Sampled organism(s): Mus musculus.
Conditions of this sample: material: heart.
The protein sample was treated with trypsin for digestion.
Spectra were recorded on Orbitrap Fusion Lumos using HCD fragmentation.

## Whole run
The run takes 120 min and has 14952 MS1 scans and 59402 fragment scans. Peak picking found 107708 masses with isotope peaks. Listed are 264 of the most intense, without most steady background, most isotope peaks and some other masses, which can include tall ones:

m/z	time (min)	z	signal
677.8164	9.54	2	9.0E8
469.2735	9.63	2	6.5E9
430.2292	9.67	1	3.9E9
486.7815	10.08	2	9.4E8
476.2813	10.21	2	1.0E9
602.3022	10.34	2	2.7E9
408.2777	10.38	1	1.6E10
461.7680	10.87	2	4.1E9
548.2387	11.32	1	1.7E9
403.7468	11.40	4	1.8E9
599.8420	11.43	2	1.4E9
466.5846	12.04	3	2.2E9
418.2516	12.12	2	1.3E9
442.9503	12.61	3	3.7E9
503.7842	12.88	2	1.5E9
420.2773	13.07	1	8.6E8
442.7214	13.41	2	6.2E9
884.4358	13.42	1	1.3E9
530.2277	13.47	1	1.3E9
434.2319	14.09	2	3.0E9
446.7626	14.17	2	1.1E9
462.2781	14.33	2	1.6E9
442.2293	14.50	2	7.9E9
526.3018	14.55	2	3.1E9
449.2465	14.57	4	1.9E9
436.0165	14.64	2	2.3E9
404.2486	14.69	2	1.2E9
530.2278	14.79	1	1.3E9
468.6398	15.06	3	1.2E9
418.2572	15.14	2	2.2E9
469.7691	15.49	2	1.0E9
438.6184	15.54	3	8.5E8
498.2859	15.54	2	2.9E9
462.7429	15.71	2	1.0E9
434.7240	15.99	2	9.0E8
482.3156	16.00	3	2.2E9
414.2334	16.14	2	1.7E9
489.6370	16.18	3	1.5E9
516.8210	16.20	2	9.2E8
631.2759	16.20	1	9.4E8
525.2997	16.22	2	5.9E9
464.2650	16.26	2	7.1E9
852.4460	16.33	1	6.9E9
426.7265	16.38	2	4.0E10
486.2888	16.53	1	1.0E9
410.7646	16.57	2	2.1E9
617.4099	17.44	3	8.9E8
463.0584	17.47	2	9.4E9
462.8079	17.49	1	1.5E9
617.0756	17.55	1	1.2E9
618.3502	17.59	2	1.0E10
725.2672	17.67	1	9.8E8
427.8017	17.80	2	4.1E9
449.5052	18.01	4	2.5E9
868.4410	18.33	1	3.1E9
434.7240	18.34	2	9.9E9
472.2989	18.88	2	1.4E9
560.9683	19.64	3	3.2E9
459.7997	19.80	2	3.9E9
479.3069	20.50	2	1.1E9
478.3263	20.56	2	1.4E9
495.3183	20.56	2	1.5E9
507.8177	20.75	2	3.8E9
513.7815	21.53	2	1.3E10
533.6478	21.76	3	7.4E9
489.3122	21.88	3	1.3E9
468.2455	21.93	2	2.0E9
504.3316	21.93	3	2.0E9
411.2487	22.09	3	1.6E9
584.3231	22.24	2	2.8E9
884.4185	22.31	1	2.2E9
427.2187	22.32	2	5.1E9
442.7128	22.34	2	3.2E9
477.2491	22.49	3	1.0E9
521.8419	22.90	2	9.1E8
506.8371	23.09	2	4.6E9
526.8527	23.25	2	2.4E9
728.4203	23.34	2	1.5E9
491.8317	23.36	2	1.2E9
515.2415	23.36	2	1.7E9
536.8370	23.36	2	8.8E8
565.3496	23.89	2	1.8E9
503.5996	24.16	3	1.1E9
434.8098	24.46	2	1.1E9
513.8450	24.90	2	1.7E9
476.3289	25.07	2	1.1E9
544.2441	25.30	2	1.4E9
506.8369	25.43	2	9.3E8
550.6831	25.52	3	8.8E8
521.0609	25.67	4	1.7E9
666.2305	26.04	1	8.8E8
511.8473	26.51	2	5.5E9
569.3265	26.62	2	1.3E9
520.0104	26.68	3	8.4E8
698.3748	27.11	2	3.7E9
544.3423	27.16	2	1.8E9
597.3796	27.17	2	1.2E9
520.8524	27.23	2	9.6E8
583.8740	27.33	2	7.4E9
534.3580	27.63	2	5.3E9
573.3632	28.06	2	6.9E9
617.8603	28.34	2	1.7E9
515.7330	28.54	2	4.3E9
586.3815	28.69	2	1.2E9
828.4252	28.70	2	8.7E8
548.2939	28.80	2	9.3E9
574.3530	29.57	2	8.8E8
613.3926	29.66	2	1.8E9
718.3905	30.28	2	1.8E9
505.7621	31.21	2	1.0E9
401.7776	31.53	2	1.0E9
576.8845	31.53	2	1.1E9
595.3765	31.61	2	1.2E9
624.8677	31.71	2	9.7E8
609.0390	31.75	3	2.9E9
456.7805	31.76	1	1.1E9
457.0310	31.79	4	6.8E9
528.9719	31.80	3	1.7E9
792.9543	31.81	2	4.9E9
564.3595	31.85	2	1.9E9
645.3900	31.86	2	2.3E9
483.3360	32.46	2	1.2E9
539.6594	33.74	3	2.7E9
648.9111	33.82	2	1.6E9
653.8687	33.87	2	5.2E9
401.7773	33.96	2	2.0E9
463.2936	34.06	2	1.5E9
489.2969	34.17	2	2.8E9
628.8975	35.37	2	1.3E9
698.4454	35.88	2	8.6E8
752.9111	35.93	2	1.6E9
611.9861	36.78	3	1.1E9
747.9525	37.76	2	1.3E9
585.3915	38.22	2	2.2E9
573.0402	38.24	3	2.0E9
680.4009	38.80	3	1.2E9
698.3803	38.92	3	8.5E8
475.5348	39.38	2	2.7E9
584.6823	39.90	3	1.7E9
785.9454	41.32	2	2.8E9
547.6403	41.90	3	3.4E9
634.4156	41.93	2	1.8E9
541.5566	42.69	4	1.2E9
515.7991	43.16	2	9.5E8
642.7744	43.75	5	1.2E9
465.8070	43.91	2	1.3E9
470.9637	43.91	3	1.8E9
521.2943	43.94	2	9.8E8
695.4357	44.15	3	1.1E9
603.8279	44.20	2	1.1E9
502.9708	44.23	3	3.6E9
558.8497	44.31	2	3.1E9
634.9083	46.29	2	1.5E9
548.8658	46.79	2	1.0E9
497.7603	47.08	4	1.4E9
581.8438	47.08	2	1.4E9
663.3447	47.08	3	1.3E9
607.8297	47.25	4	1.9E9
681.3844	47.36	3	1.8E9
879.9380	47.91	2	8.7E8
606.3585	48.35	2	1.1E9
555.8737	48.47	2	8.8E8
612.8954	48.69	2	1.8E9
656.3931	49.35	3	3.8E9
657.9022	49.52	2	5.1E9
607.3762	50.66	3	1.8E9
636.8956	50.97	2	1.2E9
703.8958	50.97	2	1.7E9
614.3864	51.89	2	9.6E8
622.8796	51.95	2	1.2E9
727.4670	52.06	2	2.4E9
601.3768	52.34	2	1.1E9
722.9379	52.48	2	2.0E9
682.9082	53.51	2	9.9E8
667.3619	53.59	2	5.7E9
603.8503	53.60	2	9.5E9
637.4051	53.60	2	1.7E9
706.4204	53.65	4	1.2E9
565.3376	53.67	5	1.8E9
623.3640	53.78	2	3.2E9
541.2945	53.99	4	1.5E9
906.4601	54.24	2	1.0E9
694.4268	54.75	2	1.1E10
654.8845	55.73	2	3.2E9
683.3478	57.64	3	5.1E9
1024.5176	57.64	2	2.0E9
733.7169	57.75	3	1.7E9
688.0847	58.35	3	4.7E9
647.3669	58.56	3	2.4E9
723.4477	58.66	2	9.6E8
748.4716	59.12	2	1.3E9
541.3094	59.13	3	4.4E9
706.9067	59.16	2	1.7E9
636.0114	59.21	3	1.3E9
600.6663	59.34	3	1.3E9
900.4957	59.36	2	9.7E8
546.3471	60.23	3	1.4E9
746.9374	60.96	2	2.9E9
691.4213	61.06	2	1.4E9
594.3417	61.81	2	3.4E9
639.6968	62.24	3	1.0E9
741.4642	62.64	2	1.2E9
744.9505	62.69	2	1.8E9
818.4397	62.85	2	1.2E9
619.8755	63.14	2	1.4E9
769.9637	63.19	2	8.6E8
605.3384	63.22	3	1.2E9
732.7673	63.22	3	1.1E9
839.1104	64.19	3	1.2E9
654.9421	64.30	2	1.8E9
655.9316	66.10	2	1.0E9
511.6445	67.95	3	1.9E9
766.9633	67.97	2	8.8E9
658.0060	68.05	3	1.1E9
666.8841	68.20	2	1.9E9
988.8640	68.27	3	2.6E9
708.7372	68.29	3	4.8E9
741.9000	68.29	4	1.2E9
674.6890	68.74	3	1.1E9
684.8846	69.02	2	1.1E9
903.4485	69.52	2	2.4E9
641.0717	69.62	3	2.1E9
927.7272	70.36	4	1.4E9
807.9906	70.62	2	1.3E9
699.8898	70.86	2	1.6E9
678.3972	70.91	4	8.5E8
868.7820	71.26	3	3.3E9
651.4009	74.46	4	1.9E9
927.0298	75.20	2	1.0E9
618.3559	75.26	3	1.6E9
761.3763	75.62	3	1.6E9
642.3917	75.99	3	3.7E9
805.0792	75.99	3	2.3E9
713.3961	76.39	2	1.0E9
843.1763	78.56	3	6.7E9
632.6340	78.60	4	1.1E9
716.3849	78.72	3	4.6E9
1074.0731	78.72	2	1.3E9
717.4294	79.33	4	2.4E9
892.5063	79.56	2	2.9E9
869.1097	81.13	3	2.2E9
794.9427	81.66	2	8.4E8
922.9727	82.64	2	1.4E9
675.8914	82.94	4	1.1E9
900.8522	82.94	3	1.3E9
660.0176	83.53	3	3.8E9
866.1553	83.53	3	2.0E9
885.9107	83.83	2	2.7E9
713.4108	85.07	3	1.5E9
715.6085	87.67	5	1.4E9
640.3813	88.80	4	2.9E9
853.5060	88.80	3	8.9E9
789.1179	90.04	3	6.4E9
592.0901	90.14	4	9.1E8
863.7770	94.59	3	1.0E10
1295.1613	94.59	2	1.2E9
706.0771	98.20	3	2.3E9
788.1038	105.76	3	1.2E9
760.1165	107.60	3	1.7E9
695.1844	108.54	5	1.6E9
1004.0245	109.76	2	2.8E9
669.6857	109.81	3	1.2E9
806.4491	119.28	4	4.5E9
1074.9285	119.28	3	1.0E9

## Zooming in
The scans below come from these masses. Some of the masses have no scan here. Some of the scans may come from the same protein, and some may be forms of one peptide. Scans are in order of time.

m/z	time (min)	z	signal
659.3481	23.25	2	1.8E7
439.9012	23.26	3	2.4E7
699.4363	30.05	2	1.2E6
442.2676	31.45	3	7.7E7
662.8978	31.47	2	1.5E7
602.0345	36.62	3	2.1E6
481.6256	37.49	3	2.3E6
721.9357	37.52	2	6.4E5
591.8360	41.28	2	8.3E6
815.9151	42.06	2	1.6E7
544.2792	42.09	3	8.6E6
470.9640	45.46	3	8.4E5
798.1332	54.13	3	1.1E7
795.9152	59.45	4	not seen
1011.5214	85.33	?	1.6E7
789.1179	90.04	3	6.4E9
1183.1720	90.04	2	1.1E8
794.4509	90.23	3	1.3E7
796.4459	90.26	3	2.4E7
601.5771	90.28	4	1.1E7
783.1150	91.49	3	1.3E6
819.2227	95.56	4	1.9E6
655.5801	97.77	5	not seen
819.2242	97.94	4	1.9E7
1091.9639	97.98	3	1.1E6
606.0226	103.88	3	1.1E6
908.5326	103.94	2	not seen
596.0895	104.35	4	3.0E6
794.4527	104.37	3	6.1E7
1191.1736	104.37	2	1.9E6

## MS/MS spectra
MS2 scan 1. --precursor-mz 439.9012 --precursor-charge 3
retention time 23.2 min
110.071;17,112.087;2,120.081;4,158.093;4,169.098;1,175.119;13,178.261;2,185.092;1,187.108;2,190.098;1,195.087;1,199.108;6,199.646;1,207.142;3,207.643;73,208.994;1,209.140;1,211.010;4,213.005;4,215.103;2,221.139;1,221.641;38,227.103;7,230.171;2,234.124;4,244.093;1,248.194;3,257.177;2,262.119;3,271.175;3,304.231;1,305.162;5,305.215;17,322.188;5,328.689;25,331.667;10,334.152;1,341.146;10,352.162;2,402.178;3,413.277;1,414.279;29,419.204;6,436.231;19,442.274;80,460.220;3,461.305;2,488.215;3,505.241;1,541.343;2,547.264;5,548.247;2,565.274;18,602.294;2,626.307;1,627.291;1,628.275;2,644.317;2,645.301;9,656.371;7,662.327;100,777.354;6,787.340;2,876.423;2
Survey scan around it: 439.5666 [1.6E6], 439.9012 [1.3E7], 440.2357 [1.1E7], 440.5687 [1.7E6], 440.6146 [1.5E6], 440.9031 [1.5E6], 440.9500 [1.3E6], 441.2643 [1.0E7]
Assignments: 662.327 (y5); 442.274 (b1); 221.641 (b1^2); 414.279 (a1); 328.689 (b3^2); 436.231 (y3); 565.274 (y4); 110.071 (Imm-H); 305.215 (whole tag); 175.119 (y1); 341.146 (internal PEN); 331.667 (y5^2); 645.301 (y5-NH3); 227.103 (internal PE); 656.371 (b3); 419.204 (y3-NH3); 777.354 (y6); 199.108 (internal PE-CO); 322.188 (y2); 305.162 (y2-NH3); 547.264 (y4-H2O); 158.093 (y1-NH3); 234.124 (internal NF-CO); 120.081 (Imm-F); 271.175 (b2^2); 488.215 (internal PENF); 262.119 (internal NF); 541.343 (b2); 644.317 (y5-H2O); 876.423 (y7); 215.103 (internal VD); 548.247 (y4-NH3); 187.108 (internal VD-CO); 112.087 (Imm-R-NH3); 244.093 (internal EN)
Rank 1: (+304.21)-HVDPENFR
Match probability: 99%
Other candidates: none in contention
Source protein: Beta-globin (Hbb-bs, A8DUK4) (or a close relative)

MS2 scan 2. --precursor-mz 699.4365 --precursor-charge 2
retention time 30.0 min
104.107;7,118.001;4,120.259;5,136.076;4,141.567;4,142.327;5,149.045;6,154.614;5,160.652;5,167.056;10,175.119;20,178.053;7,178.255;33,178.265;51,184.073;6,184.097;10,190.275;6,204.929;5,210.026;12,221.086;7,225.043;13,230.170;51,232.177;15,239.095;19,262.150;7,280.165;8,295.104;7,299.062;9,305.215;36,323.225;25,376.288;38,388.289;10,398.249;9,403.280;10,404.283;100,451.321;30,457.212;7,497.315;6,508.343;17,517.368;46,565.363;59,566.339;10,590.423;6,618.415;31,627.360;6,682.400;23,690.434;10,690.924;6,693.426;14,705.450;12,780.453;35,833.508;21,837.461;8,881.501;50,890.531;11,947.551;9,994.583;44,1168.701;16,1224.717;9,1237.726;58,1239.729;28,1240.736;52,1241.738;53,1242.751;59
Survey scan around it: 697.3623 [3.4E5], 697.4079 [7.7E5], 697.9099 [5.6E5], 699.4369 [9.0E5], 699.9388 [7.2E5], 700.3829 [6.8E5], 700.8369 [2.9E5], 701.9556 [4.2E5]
Assignments: 404.283 (b1); 565.363 (y3); 881.501 (y6); 517.368 (b2); 994.583 (y7); 376.288 (a1); 305.215 (whole tag); 780.453 (y5); 618.415 (b3); 451.321 (y1); 833.508 (b5); 508.343 (y2); 693.426 (y4); 705.450 (b4); 890.531 (b6); 690.434 (precursor-H2O^2); 947.551 (b7); 690.924 (precursor-NH3^2); 590.423 (a3)
Rank 1: (+304.21)-VITSQGGK(+304.21)
Match probability: 99%
Other candidates: none in contention
Source protein: Myocyte-specific enhancer factor 2D (Mef2d, Q63943)

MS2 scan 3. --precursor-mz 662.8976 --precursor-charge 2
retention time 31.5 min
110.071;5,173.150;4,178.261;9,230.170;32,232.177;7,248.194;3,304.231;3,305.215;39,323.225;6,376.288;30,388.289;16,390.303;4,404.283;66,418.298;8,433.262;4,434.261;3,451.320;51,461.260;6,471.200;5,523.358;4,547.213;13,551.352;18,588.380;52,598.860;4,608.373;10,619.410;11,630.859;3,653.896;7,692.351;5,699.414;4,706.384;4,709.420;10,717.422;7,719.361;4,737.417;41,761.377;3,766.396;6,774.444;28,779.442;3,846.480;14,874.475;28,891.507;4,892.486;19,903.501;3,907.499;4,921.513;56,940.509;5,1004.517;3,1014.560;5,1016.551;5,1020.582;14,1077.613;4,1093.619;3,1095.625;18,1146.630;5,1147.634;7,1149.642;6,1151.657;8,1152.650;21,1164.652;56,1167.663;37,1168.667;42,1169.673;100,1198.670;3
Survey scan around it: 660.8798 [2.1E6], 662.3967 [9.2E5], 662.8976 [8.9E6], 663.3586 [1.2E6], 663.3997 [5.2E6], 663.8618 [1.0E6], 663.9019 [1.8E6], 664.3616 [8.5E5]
Assignments: 451.320 (y1); 305.215 (whole tag); 874.475 (b6); 846.480 (a6); 619.410 (y3); 418.298 (b1); 653.896 (precursor-H2O^2); 907.499 (y6); 390.303 (a1); 706.384 (b4); 779.442 (y4)
Rank 1: (+304.21)-IGAC(+57.02)PAK(+304.21)
Match probability: 90%
Other candidates: none in contention
Source protein: Antileukoproteinase (Slpi, P97430)

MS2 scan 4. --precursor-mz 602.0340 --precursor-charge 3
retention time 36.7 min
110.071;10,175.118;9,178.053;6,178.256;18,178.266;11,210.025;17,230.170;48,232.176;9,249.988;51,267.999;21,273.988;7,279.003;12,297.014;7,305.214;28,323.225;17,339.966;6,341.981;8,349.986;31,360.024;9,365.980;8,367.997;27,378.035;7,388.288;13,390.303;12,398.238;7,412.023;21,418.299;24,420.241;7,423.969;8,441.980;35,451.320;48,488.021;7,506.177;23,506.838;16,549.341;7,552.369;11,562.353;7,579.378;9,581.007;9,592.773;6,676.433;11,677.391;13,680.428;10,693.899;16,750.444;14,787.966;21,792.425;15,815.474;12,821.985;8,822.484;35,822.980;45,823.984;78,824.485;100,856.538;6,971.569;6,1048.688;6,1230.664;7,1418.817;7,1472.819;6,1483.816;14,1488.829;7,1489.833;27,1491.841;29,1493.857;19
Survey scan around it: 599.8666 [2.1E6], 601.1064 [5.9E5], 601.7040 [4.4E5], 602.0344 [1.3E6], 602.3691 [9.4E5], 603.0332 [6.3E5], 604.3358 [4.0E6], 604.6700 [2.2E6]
Assignments: 451.320 (y1); 305.214 (whole tag); 418.299 (b1); 693.899 (y6^2); 506.838 (y3^2); 792.425 (b4); 677.391 (b3); 390.303 (a1); 562.353 (y2-H2O); 549.341 (b2)
Rank 1: (+304.21)-IMQDK(+304.21)EK(+304.21)
Match probability: 90%
Other candidates: none in contention
Source protein: Uncharacterized protein C1orf198 homolog (Q8C3W1)

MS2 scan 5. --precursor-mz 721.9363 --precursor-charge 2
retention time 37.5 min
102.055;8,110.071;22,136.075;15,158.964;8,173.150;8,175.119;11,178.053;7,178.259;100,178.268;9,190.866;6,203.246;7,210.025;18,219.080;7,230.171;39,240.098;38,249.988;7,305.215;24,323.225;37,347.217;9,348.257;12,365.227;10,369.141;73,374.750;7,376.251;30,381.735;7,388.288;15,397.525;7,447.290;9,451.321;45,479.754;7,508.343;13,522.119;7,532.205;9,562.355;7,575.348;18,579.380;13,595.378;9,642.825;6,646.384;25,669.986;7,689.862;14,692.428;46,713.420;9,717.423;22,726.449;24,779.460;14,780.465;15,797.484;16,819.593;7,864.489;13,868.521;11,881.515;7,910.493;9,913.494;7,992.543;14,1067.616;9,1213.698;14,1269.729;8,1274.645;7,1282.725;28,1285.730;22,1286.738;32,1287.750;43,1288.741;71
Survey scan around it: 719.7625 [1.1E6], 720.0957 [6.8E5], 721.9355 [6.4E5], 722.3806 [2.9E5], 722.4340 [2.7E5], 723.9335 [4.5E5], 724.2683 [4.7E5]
Assignments: 451.321 (y1); 376.251 (b1); 646.384 (b4); 726.449 (y3); 305.215 (whole tag); 717.423 (b5); 575.348 (b3); 797.484 (y4); 780.465 (y4-NH3); 992.543 (b7); 579.380 (y2); 864.489 (b6); 348.257 (a1); 868.521 (y5); 1067.616 (y7); 447.290 (b2); 713.420 (precursor-NH3^2); 562.355 (y2-NH3)
Rank 1: (+304.21)-AAQAAFQK(+304.21)
Match probability: 99%
Other candidates: none in contention
Source protein: Beta-globin (Hbb-bs, A8DUK4) (or a close relative)

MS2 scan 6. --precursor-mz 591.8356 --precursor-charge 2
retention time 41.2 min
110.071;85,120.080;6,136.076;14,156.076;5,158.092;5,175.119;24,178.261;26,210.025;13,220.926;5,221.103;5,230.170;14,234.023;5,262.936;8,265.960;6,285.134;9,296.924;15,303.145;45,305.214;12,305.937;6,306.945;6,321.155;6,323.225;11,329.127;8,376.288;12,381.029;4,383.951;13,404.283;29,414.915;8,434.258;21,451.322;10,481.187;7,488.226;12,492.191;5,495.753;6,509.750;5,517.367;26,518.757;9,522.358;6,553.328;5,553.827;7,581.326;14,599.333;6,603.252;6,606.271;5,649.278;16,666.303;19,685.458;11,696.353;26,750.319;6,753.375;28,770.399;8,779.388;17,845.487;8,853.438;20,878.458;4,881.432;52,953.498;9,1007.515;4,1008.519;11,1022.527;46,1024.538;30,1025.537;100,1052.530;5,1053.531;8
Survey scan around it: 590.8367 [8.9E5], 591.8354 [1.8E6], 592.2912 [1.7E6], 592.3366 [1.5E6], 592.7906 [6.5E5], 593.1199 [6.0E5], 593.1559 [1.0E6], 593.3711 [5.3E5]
Assignments: 404.283 (b1); 517.367 (b2); 175.119 (y1); 666.303 (y5); 779.388 (y6); 649.278 (y5-NH3); 136.076 (Imm-Y); 305.214 (whole tag); 376.288 (a1); 685.458 (b4); 845.487 (b5); 329.127 (internal PAC(+57.02)); 481.187 (y3-NH3); 321.155 (y2-NH3); 492.191 (internal PAC(+57.02)Y); 158.092 (y1-NH3)
Rank 1: (+304.21)-VLPAC(+57.02)YR
Match probability: 99%
Other candidates: none in contention
Source protein: Uncharacterized protein C1orf198 homolog (Q8C3W1)

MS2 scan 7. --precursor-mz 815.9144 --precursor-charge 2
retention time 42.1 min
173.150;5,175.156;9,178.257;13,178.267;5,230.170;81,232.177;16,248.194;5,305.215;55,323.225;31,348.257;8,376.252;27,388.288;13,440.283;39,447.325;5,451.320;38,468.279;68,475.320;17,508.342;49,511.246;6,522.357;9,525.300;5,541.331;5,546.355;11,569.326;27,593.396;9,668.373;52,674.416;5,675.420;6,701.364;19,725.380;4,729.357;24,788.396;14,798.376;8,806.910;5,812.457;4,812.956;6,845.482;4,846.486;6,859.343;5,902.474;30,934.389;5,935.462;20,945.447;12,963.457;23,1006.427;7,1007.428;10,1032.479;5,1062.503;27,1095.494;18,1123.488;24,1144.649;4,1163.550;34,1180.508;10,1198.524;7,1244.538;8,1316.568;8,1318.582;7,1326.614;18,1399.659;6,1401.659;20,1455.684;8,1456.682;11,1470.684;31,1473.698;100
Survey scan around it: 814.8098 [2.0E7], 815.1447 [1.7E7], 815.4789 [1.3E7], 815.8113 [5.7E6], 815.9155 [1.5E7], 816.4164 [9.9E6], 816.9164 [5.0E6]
Assignments: 468.279 (b1); 305.215 (whole tag); 668.373 (y3); 508.342 (y2); 440.283 (a1); 451.320 (y1); 1163.550 (y7); 902.474 (y5); 1062.503 (y6); 569.326 (b2); 729.357 (b3); 1123.488 (b6); 963.457 (b5); 935.462 (a5); 701.364 (a3); 1095.494 (a6); 945.447 (b5-H2O); 1180.508 (b7); 798.376 (b4-H2O); 806.910 (precursor-H2O^2); 541.331 (a2)
Rank 1: (+304.21)-YTC(+57.02)SFC(+57.02)GK(+304.21)
Match probability: 99%
Other candidates: none in contention
Source protein: Large ribosomal subunit protein eL43 (Rpl37a, P61514)

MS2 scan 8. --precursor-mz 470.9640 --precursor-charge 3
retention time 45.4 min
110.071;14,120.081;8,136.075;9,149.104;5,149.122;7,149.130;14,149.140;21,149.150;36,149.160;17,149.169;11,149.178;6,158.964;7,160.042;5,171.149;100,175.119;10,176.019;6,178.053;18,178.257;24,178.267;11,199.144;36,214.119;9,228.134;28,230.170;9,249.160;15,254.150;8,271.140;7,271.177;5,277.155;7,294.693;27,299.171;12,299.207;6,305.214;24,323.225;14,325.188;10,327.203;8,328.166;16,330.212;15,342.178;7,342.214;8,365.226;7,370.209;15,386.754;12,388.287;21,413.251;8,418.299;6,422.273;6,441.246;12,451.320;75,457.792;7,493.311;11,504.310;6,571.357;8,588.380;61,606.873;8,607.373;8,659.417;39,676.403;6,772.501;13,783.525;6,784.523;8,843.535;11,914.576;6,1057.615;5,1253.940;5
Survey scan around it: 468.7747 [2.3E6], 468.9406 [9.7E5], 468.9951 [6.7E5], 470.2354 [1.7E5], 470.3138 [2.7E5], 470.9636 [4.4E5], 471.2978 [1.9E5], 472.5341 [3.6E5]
Assignments: 171.149 (a2); 451.320 (y1); 588.380 (y2); 659.417 (y3); 199.144 (b2); 228.134 (internal VAG); 294.693 (y2^2); 305.214 (whole tag); 330.212 (y3^2); 110.071 (Imm-H); 772.501 (y4); 299.171 (internal AGVA); 386.754 (y4^2); 843.535 (y5); 493.311 (y7^2); 214.119 (internal AAA); 327.203 (b4); 607.373 (y10^2 isotope); 606.873 (y10^2); 571.357 (y9^2); 457.792 (y6^2); 422.273 (y5^2); 914.576 (y6); 299.207 (a4)
Rank 1: VVAGVAAALAHK(+304.21)
Match probability: 99%
Other candidates: none in contention
Source protein: Beta-globin (Hbb-bs, A8DUK4)

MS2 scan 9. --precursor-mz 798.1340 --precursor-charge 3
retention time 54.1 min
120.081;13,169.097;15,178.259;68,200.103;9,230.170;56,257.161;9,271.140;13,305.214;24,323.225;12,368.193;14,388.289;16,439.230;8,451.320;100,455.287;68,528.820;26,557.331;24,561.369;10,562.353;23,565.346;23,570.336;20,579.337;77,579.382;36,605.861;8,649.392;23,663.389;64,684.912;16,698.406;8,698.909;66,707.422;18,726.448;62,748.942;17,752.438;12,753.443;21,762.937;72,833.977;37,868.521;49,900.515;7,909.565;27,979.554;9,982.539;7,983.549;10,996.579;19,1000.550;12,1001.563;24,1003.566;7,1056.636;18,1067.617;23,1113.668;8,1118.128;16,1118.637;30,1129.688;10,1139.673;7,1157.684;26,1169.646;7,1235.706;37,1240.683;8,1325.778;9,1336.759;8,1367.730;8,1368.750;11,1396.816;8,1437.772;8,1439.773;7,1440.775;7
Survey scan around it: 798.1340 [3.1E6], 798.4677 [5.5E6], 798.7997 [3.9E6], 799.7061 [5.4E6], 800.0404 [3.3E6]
Compared with scan 5, the neutral mass is about 949.52 Da heavier. Shared peaks include scan 5's y1, y2, y3, y5 and y7. Moved by the same mass: that scan's b1 to 1325.778 (b7 here), b2 to 1396.816 (b8 here).
Assignments: 451.320 (y1); 762.937 (b9^2); 455.287 (b3^2); 698.909 (b8^2); 663.389 (b7^2); 726.448 (y3); 868.521 (y5); 1235.706 (y9); 833.977 (b11^2); 579.382 (y2); 909.565 (b3); 528.820 (b4^2); 1157.684 (b5); 305.214 (whole tag); 562.353 (y2-NH3); 1067.617 (y7); 570.336 (b5-H2O^2); 996.579 (y6); 1056.636 (b4); 169.097 (internal PA); 368.193 (internal PAAQ); 271.140 (internal AAQ); 120.081 (Imm-F); 1129.688 (a5); 561.369 (y2-H2O); 1325.778 (b7); 200.103 (internal AQ); 979.554 (y6-NH3); 1336.759 (y10); 439.230 (internal PAAQA); 1396.816 (b8); 1139.673 (b5-H2O)
Rank 1: (+304.21)-GK(+304.21)DFTPAAQAAFQK(+304.21)
Match probability: 99%
Other candidates: none in contention
Source protein: Beta-globin (Hbb-bs, A8DUK4) (or a close relative)

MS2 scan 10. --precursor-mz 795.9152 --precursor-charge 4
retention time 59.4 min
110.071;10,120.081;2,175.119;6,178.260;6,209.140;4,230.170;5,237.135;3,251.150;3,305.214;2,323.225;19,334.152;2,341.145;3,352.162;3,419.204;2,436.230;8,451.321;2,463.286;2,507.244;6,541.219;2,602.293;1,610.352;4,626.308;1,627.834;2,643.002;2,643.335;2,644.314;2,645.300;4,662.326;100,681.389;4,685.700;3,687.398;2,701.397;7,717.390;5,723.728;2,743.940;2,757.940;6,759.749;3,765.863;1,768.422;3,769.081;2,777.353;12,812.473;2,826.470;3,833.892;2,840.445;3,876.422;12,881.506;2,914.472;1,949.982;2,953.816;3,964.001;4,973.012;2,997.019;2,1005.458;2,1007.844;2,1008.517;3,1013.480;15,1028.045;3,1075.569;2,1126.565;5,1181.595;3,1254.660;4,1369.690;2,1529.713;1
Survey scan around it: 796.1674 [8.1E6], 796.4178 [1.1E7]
Compared with scan 1, the neutral mass is about 1862.95 Da heavier. Recurring here: that scan's y1, y3, y5, y6 and y7.
Assignments: 662.326 (y5); 1013.480 (y8); 876.422 (y7); 777.353 (y6); 110.071 (Imm-H); 436.230 (y3); 507.244 (y8^2); 175.119 (y1); 1126.565 (y9); 645.300 (y5-NH3); 610.352 (b3); 209.140 (internal HV-CO); 681.389 (b4); 685.700 (b13^3); 251.150 (internal LH); 768.422 (b5); 1028.045 (b13^2); 840.445 (b17^3); 237.135 (internal HV); 953.816 (b20^3); 341.145 (internal PEN); 352.162 (internal HVD); 769.081 (b15^3); 419.204 (y3-NH3); 881.506 (b6); 463.286 (b2); 644.314 (y5-H2O); 120.081 (Imm-F); 305.214 (whole tag)
Rank 1: (+304.21)-GTFASLSELHC(+57.02)DK(+304.21)LHVDPENFR
Match probability: 99%
Other candidates: none in contention
Source protein: Beta-globin (Hbb-bs, A8DUK4) (or a close relative)

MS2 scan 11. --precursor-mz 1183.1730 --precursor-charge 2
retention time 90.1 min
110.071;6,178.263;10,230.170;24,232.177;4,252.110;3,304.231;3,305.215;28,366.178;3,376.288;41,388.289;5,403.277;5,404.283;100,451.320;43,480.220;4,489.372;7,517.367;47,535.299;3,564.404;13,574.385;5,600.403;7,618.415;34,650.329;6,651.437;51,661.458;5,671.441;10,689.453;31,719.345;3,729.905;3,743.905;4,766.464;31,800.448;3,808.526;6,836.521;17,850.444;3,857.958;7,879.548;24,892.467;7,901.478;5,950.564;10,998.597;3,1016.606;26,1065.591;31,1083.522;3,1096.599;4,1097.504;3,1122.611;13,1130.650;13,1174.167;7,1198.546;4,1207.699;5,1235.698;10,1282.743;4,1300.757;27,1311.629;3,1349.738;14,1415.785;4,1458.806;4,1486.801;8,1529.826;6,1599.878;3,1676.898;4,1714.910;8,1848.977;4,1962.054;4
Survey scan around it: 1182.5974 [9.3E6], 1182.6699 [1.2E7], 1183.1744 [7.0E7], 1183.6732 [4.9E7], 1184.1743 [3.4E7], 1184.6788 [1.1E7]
Assignments: 404.283 (b1); 651.437 (y3); 517.367 (b2); 451.320 (y1); 376.288 (a1); 618.415 (b3); 766.464 (y4); 689.453 (b4); 1065.591 (b7); 305.215 (whole tag); 1300.757 (y9); 1016.606 (y6); 879.548 (y5); 836.521 (b5); 1349.738 (b10); 564.404 (y2); 1122.611 (b8); 1130.650 (y7); 1235.698 (b9); 950.564 (b6); 671.441 (b4-H2O); 1714.910 (b13); 1486.801 (b11); 857.958 (b13^2); 1174.167 (precursor-H2O^2); 600.403 (b3-H2O); 892.467 (b14-H2O^2); 489.372 (a2); 808.526 (a5); 110.071 (Imm-H); 1529.826 (y11); 1207.699 (a9); 661.458 (a4); 901.478 (b14^2); 1676.898 (y12); 743.905 (b11^2); 1415.785 (y10); 1848.977 (y14); 480.220 (internal NHLD); 1458.806 (a11); 1962.054 (y15); 1282.743 (y9-H2O); 800.448 (b12^2); 1599.878 (b12); 366.178 (internal HLD); 998.597 (y6-H2O); 252.110 (internal NH)
Rank 1: (+304.21)-VITAFNDGLNHLDSLK(+304.21)
Match probability: 99%
Other candidates: none in contention
Source protein: Beta-globin (Hbb-bs, A8DUK4)

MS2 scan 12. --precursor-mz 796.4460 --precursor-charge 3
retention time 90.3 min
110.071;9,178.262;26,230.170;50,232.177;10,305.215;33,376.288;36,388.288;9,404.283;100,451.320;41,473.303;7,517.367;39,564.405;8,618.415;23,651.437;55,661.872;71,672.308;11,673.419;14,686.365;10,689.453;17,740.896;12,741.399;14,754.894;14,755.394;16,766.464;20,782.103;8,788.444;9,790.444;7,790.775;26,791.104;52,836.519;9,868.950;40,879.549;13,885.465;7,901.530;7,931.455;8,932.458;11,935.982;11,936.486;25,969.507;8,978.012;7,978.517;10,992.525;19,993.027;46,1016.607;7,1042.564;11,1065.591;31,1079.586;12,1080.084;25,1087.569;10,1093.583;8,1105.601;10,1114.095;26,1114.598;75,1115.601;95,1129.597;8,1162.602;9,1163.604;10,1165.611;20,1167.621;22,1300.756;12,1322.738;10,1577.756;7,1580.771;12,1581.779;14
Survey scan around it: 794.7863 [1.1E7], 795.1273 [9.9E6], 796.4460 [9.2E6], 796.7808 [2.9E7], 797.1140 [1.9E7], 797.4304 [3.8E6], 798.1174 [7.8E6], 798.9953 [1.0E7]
Compared with scan 11, this peptide measures about 21.98 Da heavier. The peaks in common include scan 11's b5, y1, y2, y3, y4, y5, y6 and y9. Moved by the same mass, divided by the ion's charge: that scan's b7 to 1087.569, b11^2 to 754.894, b13^2 to 868.950.
Assignments: 404.283 (b1); 651.437 (y3); 791.104 (precursor-NH3^3 isotope); 993.027 (y15^2 isotope); 451.320 (y1); 868.950 (b13^2); 517.367 (b2); 376.288 (a1); 305.215 (whole tag); 790.775 (precursor-NH3^3); 618.415 (b3); 766.464 (y4); 992.525 (y15^2); 689.453 (b4); 755.394 (b11^2 isotope); 754.894 (b11^2); 879.549 (y5); 1300.756 (y9); 935.982 (y14^2); 1087.569 (b7); 836.519 (b5); 110.071 (Imm-H); 564.405 (y2); 1016.607 (y6); 885.465 (y13^2); 790.444 (precursor-H2O^3)
Rank 1: (+304.21)-VITAFNDGLNHLDSLK(+304.21) and a sodium ion in place of a proton (+21.982 Da), position not fixed by the fragments
Match probability: 90%
Other candidates: none in contention
Source protein: Beta-globin (Hbb-bs, A8DUK4)

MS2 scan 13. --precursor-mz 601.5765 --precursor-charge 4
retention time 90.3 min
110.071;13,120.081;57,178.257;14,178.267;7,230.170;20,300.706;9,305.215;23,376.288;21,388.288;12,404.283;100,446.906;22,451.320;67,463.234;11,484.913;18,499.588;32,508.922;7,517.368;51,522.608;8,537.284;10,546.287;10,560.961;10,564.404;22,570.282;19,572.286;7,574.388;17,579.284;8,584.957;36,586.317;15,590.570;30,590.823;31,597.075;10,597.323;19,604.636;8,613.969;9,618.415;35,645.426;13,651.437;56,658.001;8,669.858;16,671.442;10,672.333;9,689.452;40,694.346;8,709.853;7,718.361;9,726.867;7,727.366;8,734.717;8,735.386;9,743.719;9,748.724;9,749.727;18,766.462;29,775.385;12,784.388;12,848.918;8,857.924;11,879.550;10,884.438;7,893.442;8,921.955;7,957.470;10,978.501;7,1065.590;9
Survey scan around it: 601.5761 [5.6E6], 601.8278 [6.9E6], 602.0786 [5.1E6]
Assignments: no assignments
Rank 1: none found

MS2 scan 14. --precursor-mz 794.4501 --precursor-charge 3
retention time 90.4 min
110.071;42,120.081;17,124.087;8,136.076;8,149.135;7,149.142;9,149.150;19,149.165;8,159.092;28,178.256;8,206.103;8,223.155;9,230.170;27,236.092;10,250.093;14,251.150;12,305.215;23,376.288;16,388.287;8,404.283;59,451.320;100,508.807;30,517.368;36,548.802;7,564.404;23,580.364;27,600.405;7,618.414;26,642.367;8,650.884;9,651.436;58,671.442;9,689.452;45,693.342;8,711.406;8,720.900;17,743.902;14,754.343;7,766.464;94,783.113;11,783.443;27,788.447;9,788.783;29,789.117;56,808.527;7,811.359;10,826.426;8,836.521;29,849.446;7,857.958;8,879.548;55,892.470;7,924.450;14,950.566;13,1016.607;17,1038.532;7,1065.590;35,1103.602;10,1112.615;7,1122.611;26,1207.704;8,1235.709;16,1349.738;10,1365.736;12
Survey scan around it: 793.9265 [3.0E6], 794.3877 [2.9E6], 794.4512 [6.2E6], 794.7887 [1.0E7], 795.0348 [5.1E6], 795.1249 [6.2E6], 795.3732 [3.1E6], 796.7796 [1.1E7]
Assignments: no assignments
Rank 1: no peptide assigned

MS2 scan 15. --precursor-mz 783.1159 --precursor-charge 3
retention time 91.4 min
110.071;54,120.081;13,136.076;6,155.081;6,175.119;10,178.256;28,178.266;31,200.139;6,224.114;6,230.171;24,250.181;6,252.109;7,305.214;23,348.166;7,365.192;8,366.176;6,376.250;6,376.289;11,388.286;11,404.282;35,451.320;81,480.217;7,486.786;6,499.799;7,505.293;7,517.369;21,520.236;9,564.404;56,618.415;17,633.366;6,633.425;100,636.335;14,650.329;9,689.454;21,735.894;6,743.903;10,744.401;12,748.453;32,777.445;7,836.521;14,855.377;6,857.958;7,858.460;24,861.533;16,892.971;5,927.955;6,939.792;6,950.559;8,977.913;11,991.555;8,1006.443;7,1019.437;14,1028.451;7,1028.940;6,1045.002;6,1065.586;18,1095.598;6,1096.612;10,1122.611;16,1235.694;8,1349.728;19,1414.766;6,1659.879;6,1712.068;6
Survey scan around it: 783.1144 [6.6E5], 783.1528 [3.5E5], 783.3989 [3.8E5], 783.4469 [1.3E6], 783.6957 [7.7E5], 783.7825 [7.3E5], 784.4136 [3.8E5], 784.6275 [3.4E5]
Relative to scan 11, this peptide measures about 18.01 Da lighter. The peaks in common include scan 11's b7, b8, b9, b10, b11^2, b13^2, y1 and y2. Shifted by that mass: that scan's y3 to 633.425, y4 to 748.453, y5 to 861.533.
Assignments: 633.425 (y3); 451.320 (y1); 564.404 (y2); 110.071 (Imm-H); 404.282 (b1); 748.453 (y4); 305.214 (whole tag); 517.369 (b2); 689.454 (b4); 1349.728 (b10); 1065.586 (b7); 618.415 (b3); 861.533 (y5); 1122.611 (b8); 836.521 (b5); 120.081 (Imm-F); 744.401 (b11^2 isotope); 376.289 (a1); 743.903 (b11^2); 950.559 (b6); 365.192 (internal LNH); 1235.694 (b9); 252.109 (internal NH); 777.445 (precursor-NH3^3); 480.217 (internal NHLD); 857.958 (b13^2); 499.799 (y6^2); 224.114 (internal NH-CO); 366.176 (internal HLD); 633.366 (y9-NH3^2)
Rank 1: (+304.21)-VITAFNDGLNHLDS(-18.01)LK(+304.21)
Match probability: 90%
Other candidates: none in contention
Source protein: Beta-globin (Hbb-bs, A8DUK4)

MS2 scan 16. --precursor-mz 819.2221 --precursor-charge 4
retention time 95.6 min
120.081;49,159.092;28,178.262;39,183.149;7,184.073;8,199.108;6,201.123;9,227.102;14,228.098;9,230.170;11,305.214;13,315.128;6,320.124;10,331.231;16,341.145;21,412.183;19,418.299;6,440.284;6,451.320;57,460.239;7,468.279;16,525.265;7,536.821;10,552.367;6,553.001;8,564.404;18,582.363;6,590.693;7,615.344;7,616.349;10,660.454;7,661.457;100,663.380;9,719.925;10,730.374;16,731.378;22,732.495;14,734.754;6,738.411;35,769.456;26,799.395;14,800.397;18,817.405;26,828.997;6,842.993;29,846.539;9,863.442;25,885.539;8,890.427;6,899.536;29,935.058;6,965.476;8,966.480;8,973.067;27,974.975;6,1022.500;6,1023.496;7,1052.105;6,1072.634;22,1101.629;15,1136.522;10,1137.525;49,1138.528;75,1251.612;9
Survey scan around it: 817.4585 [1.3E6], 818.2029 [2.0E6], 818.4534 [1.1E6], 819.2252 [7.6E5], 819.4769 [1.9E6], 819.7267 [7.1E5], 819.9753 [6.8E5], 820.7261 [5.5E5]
Assignments: 661.457 (y3); 451.320 (y1); 120.081 (Imm-F); 899.536 (b10^2); 842.993 (b9^2); 159.092 (Imm-W); 973.067 (b11^2); 769.456 (b8^2); 1072.634 (y7); 341.145 (internal PEN); 412.183 (internal APEN); 564.404 (y2); 331.231 (y3^2); 1101.629 (b13^2); 227.102 (internal PE); 732.495 (y4); 305.214 (whole tag); 536.821 (y7^2); 719.925 (b7^2); 846.539 (y5); 663.380 (b6^2); 199.108 (internal PE-CO); 315.128 (internal ENA); 734.754 (b13^3)
Rank 1: ESK(+304.21)K(+304.21)EDLVFIFWAPENAPLK(+304.21)
Match probability: 99%
Other candidates: none in contention
Source protein: Cofilin-1 (Cfl1, P18760)

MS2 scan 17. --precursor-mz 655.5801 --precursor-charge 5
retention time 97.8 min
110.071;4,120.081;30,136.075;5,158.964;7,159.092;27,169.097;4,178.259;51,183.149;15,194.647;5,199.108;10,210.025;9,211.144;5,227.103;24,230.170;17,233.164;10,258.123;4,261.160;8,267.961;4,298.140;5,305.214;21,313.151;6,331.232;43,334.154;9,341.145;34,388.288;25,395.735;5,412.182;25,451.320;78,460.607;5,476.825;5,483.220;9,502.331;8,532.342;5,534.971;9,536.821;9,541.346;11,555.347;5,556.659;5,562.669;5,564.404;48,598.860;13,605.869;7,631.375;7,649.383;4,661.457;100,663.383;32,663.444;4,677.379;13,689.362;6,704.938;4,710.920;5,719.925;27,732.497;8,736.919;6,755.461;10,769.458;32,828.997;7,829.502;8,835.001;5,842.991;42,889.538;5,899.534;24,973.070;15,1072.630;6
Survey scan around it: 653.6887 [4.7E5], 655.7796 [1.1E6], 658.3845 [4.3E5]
The same neutral mass as scan 16, in a different charge state, but 2 min later. The peaks in common include scan 16's b11^2, y1, y2, y3, y3^2, y4, y7 and y7^2.
Assignments: 661.457 (y3); 451.320 (y1); 564.404 (y2); 331.232 (y3^2); 842.991 (b9^2); 341.145 (internal PEN); 769.458 (b8^2); 663.383 (b6^2); 120.081 (Imm-F); 719.925 (b7^2); 159.092 (Imm-W); 412.182 (internal APEN); 899.534 (b10^2); 227.103 (internal PE); 305.214 (whole tag); 973.070 (b11^2); 183.149 (internal PL-CO); 677.379 (internal K(+304.21)ED); 541.346 (b4^2); 233.164 (internal FI-CO); 199.108 (internal PE-CO); 334.154 (internal FW); 536.821 (y7^2); 732.497 (y4); 261.160 (internal FI); 605.869 (b5^2); 631.375 (b3-H2O); 1072.630 (y7); 532.342 (b4-H2O^2); 710.920 (b7-H2O^2); 298.140 (internal APE); 211.144 (internal PL); 649.383 (b3); 169.097 (internal AP); 258.123 (internal WA)
Rank 1: ESK(+304.21)K(+304.21)EDLVFIFWAPENAPLK(+304.21)
Match probability: 99%
Other candidates: none in contention
Source protein: Cofilin-1 (Cfl1, P18760)

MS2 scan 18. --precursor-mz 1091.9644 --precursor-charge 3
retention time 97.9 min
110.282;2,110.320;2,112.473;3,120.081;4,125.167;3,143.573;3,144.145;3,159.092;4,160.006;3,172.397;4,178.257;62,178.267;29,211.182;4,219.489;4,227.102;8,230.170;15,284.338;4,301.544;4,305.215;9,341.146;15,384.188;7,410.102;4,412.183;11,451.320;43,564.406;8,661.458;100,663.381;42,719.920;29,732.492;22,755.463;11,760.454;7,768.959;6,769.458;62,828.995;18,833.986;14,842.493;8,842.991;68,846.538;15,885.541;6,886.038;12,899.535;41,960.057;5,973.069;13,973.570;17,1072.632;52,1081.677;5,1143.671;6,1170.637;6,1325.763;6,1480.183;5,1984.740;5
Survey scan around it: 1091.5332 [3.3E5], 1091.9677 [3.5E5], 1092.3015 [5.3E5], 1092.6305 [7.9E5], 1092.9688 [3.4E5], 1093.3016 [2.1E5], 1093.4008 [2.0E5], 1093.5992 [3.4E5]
Same neutral mass as scan 17, in a different charge state and at about the same time. The peaks in common include that scan's b9^2, b10^2, b11^2, y1, y2, y3, y4 and y7.
Assignments: 661.458 (y3); 842.991 (b9^2); 769.458 (b8^2); 1072.632 (y7); 451.320 (y1); 663.381 (b6^2); 899.535 (b10^2); 719.920 (b7^2); 732.492 (y4); 973.570 (b11^2 isotope); 341.146 (internal PEN); 846.538 (y5); 833.986 (b9-H2O^2); 973.069 (b11^2); 412.183 (internal APEN); 305.215 (whole tag); 227.102 (internal PE); 564.406 (y2); 760.454 (b8-H2O^2); 1143.671 (y8); 1325.763 (b6); 1081.677 (b4); 159.092 (Imm-W); 120.081 (Imm-F)
Rank 1: ESK(+304.21)K(+304.21)EDLVFIFWAPENAPLK(+304.21)
Match probability: 99%
Other candidates: none in contention
Source protein: Cofilin-1 (Cfl1, P18760)

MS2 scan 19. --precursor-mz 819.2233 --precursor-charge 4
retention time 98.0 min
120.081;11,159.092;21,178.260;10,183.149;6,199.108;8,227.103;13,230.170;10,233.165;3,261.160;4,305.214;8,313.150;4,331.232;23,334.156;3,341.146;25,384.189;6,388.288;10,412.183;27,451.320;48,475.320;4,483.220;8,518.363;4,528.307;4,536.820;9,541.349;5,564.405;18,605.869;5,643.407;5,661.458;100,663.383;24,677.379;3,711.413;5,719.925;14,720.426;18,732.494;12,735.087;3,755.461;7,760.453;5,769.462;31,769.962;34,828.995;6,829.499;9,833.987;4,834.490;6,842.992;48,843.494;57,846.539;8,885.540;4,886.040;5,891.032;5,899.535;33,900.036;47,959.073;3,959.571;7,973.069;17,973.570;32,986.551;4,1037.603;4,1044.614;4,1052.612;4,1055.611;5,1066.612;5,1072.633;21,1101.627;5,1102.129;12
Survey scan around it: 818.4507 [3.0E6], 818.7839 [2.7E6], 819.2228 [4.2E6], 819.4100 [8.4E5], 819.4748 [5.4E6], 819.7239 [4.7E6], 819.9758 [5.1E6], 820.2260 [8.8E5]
Same neutral mass as scan 17, at another charge and at about the same time. Shared peaks include scan 17's b11^2, y1, y2, y3, y3^2, y4, y7 and y7^2.
Assignments: 661.458 (y3); 843.494 (b9^2 isotope); 451.320 (y1); 842.992 (b9^2); 900.036 (b10^2 isotope); 769.962 (b8^2 isotope); 899.535 (b10^2); 973.570 (b11^2 isotope); 769.462 (b8^2); 412.183 (internal APEN); 341.146 (internal PEN); 663.383 (b6^2); 331.232 (y3^2); 1072.633 (y7); 159.092 (Imm-W); 564.405 (y2); 720.426 (b7^2 isotope); 973.069 (b11^2); 719.925 (b7^2); 227.103 (internal PE); 732.494 (y4); 1102.129 (b13^2 isotope); 120.081 (Imm-F); 536.820 (y7^2); 305.214 (whole tag); 846.539 (y5); 199.108 (internal PE-CO); 834.490 (b9-H2O^2 isotope); 760.453 (b8-H2O^2); 1101.627 (b13^2); 711.413 (b7-NH3^2); 541.349 (b4^2); 1055.611 (y7-NH3); 605.869 (b5^2); 833.987 (b9-H2O^2); 528.307 (y7-NH3^2); 261.160 (internal FI); 677.379 (internal K(+304.21)ED); 233.165 (internal FI-CO); 334.156 (internal FW)
Rank 1: ESK(+304.21)K(+304.21)EDLVFIFWAPENAPLK(+304.21)
Match probability: 99%
Other candidates: none in contention
Source protein: Cofilin-1 (Cfl1, P18760)

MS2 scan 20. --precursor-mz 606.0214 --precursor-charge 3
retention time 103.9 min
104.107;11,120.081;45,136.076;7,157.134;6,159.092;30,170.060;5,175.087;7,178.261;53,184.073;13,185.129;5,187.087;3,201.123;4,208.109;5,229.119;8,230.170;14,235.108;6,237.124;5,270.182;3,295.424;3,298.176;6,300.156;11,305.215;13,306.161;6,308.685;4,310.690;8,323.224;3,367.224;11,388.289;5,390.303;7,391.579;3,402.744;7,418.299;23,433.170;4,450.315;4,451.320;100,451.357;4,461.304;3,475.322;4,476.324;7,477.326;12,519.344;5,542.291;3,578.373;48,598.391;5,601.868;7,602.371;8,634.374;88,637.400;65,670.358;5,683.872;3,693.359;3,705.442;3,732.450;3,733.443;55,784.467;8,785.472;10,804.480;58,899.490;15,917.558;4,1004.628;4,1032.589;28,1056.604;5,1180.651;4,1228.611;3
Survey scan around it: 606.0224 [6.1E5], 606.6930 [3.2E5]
Assignments: 451.320 (y1); 634.374 (b3); 637.400 (y2); 804.480 (b5); 733.443 (b4); 120.081 (Imm-F); 159.092 (Imm-W); 1032.589 (b7); 418.299 (b1); 899.490 (y4); 305.215 (whole tag); 300.156 (internal ALD); 310.690 (y2-NH3^2); 784.467 (y3); 229.119 (internal LD); 390.303 (a1); 157.134 (internal AL-CO); 519.344 (b2); 185.129 (internal AL); 917.558 (b6); 201.123 (internal LD-CO); 705.442 (a4)
Rank 1: (+304.21)-ITDVALDFWK(+304.21)
Match probability: 99%
Other candidates: none in contention
Source protein: Torsin-1A (Tor1a, Q9ER39)

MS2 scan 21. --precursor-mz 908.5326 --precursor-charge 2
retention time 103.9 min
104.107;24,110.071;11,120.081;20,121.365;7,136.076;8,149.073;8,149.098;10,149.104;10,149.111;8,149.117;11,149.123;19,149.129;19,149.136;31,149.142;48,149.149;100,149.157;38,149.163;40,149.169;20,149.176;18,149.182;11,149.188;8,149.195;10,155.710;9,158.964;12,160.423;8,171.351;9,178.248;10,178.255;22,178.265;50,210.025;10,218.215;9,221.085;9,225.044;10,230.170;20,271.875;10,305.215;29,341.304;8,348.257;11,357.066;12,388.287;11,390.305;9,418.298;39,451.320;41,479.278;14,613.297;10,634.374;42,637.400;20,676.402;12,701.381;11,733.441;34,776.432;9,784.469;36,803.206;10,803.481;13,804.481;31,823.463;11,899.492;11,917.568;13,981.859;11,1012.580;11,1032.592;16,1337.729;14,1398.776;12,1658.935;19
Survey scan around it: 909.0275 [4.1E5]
The same neutral mass as scan 20, in a different charge state and at about the same time. Shared peaks include that scan's b4, b5, b6, b7, y1, y2, y3 and y4.
Assignments: 634.374 (b3); 451.320 (y1); 418.298 (b1); 784.469 (y3); 733.441 (b4); 804.481 (b5); 305.215 (whole tag); 120.081 (Imm-F); 637.400 (y2); 1032.592 (b7); 917.568 (b6); 1012.580 (y5); 899.492 (y4); 390.305 (a1)
Rank 1: (+304.21)-ITDVALDFWK(+304.21)
Match probability: 99%
Other candidates: none in contention
Source protein: Torsin-1A (Tor1a, Q9ER39)

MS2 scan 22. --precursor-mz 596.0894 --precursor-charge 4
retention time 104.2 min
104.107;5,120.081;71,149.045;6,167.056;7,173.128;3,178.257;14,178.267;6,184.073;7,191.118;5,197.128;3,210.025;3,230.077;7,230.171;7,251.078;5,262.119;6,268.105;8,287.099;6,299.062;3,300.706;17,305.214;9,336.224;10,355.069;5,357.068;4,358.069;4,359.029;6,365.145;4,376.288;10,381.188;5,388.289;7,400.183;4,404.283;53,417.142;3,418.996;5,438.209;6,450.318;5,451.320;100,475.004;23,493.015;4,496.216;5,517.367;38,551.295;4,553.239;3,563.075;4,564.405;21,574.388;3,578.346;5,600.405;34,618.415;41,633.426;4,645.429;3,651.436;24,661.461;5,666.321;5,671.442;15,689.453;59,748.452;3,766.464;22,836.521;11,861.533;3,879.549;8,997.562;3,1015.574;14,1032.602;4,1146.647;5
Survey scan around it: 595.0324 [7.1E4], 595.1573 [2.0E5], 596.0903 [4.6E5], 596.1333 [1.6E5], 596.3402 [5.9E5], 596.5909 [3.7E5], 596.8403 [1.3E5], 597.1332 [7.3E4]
Against scan 11, this peptide measures about 16.00 Da heavier. The peaks in common include that scan's b3, b4, b5, y1, y2, y3, y4 and y5. Moved by the same mass: that scan's y6 to 1032.602, y7 to 1146.647.
Assignments: 451.320 (y1); 120.081 (Imm-F); 689.453 (b4); 404.283 (b1); 618.415 (b3); 517.367 (b2); 600.405 (b3-H2O); 651.436 (y3); 766.464 (y4); 564.405 (y2); 671.442 (b4-H2O); 1015.574 (y6-NH3); 836.521 (b5); 376.288 (a1); 305.214 (whole tag); 879.549 (y5); 268.105 (internal NH(+15.99)); 230.077 (internal ND); 438.209 (internal GLNH(+15.99)); 262.119 (internal FN); 287.099 (internal NDG); 381.188 (internal LNH(+15.99)); 661.461 (a4); 1146.647 (y7); 496.216 (internal NH(+15.99)LD); 1032.602 (y6); 633.426 (y3-H2O); 400.183 (internal NDGL); 748.452 (y4-H2O); 861.533 (y5-H2O)
Rank 1: (+304.21)-VITAFNDGLNH(+15.99)LDSLK(+304.21)
Match probability: 90%
Other candidates: none in contention
Source protein: Beta-globin (Hbb-bs, A8DUK4)

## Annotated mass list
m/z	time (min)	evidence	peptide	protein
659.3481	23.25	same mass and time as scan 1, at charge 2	(+304.21)-HVDPENFR	Hbb-bs (or a close relative)
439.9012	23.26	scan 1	(+304.21)-HVDPENFR	Hbb-bs (or a close relative)
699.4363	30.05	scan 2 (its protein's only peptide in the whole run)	(+304.21)-VITSQGGK(+304.21)	Mef2d (rests on one peptide)
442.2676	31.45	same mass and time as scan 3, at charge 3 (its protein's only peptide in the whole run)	(+304.21)-IGAC(+57.02)PAK(+304.21)	Slpi (rests on one peptide)
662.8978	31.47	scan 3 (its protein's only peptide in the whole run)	(+304.21)-IGAC(+57.02)PAK(+304.21)	Slpi (rests on one peptide)
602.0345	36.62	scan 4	(+304.21)-IMQDK(+304.21)EK(+304.21)	Uncharacterized protein C1orf198 homolog (Q8C3W1)
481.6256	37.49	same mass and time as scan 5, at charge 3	(+304.21)-AAQAAFQK(+304.21)	Hbb-bs (or a close relative)
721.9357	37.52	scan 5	(+304.21)-AAQAAFQK(+304.21)	Hbb-bs (or a close relative)
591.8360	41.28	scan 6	(+304.21)-VLPAC(+57.02)YR	Uncharacterized protein C1orf198 homolog (Q8C3W1)
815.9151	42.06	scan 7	(+304.21)-YTC(+57.02)SFC(+57.02)GK(+304.21)	Rpl37a
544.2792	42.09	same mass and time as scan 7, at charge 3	(+304.21)-YTC(+57.02)SFC(+57.02)GK(+304.21)	Rpl37a
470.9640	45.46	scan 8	VVAGVAAALAHK(+304.21)	Hbb-bs
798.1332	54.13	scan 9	(+304.21)-GK(+304.21)DFTPAAQAAFQK(+304.21)	Hbb-bs (or a close relative)
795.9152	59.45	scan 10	(+304.21)-GTFASLSELHC(+57.02)DK(+304.21)LHVDPENFR	Hbb-bs (or a close relative)
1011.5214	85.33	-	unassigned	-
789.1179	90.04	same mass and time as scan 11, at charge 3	(+304.21)-VITAFNDGLNHLDSLK(+304.21)	Hbb-bs
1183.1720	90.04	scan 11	(+304.21)-VITAFNDGLNHLDSLK(+304.21)	Hbb-bs
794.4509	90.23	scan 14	unassigned	-
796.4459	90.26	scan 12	(+304.21)-VITAFNDGLNHLDSLK(+304.21) with a sodium ion in place of a proton (+21.982 Da) (unlocalised)	Hbb-bs
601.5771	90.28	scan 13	unassigned	-
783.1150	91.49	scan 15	(+304.21)-VITAFNDGLNHLDS(-18.01)LK(+304.21)	Hbb-bs
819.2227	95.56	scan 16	ESK(+304.21)K(+304.21)EDLVFIFWAPENAPLK(+304.21)	Cfl1
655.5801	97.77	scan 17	ESK(+304.21)K(+304.21)EDLVFIFWAPENAPLK(+304.21)	Cfl1
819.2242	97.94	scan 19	ESK(+304.21)K(+304.21)EDLVFIFWAPENAPLK(+304.21)	Cfl1
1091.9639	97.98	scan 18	ESK(+304.21)K(+304.21)EDLVFIFWAPENAPLK(+304.21)	Cfl1
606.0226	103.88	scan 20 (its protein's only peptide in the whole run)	(+304.21)-ITDVALDFWK(+304.21)	Tor1a (rests on one peptide)
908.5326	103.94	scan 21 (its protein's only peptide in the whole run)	(+304.21)-ITDVALDFWK(+304.21)	Tor1a (rests on one peptide)
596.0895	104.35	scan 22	(+304.21)-VITAFNDGLNH(+15.99)LDSLK(+304.21)	Hbb-bs
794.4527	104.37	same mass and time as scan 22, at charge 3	(+304.21)-VITAFNDGLNH(+15.99)LDSLK(+304.21)	Hbb-bs
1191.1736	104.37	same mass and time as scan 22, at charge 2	(+304.21)-VITAFNDGLNH(+15.99)LDSLK(+304.21)	Hbb-bs

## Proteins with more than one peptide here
- Scans 1, 5, 8, 9, 10, 11, 12, 15 and 22: 6 peptides of Beta-globin (Hbb-bs, A8DUK4). These scans cover residues 68-105 and 120-145 of its 147 residues. 4 of the peptides could also come from a close relative.
- Scans 4 and 6: 2 peptides of Uncharacterized protein C1orf198 homolog (Q8C3W1). These scans cover residues 43-49 and 224-230 of its 322 residues.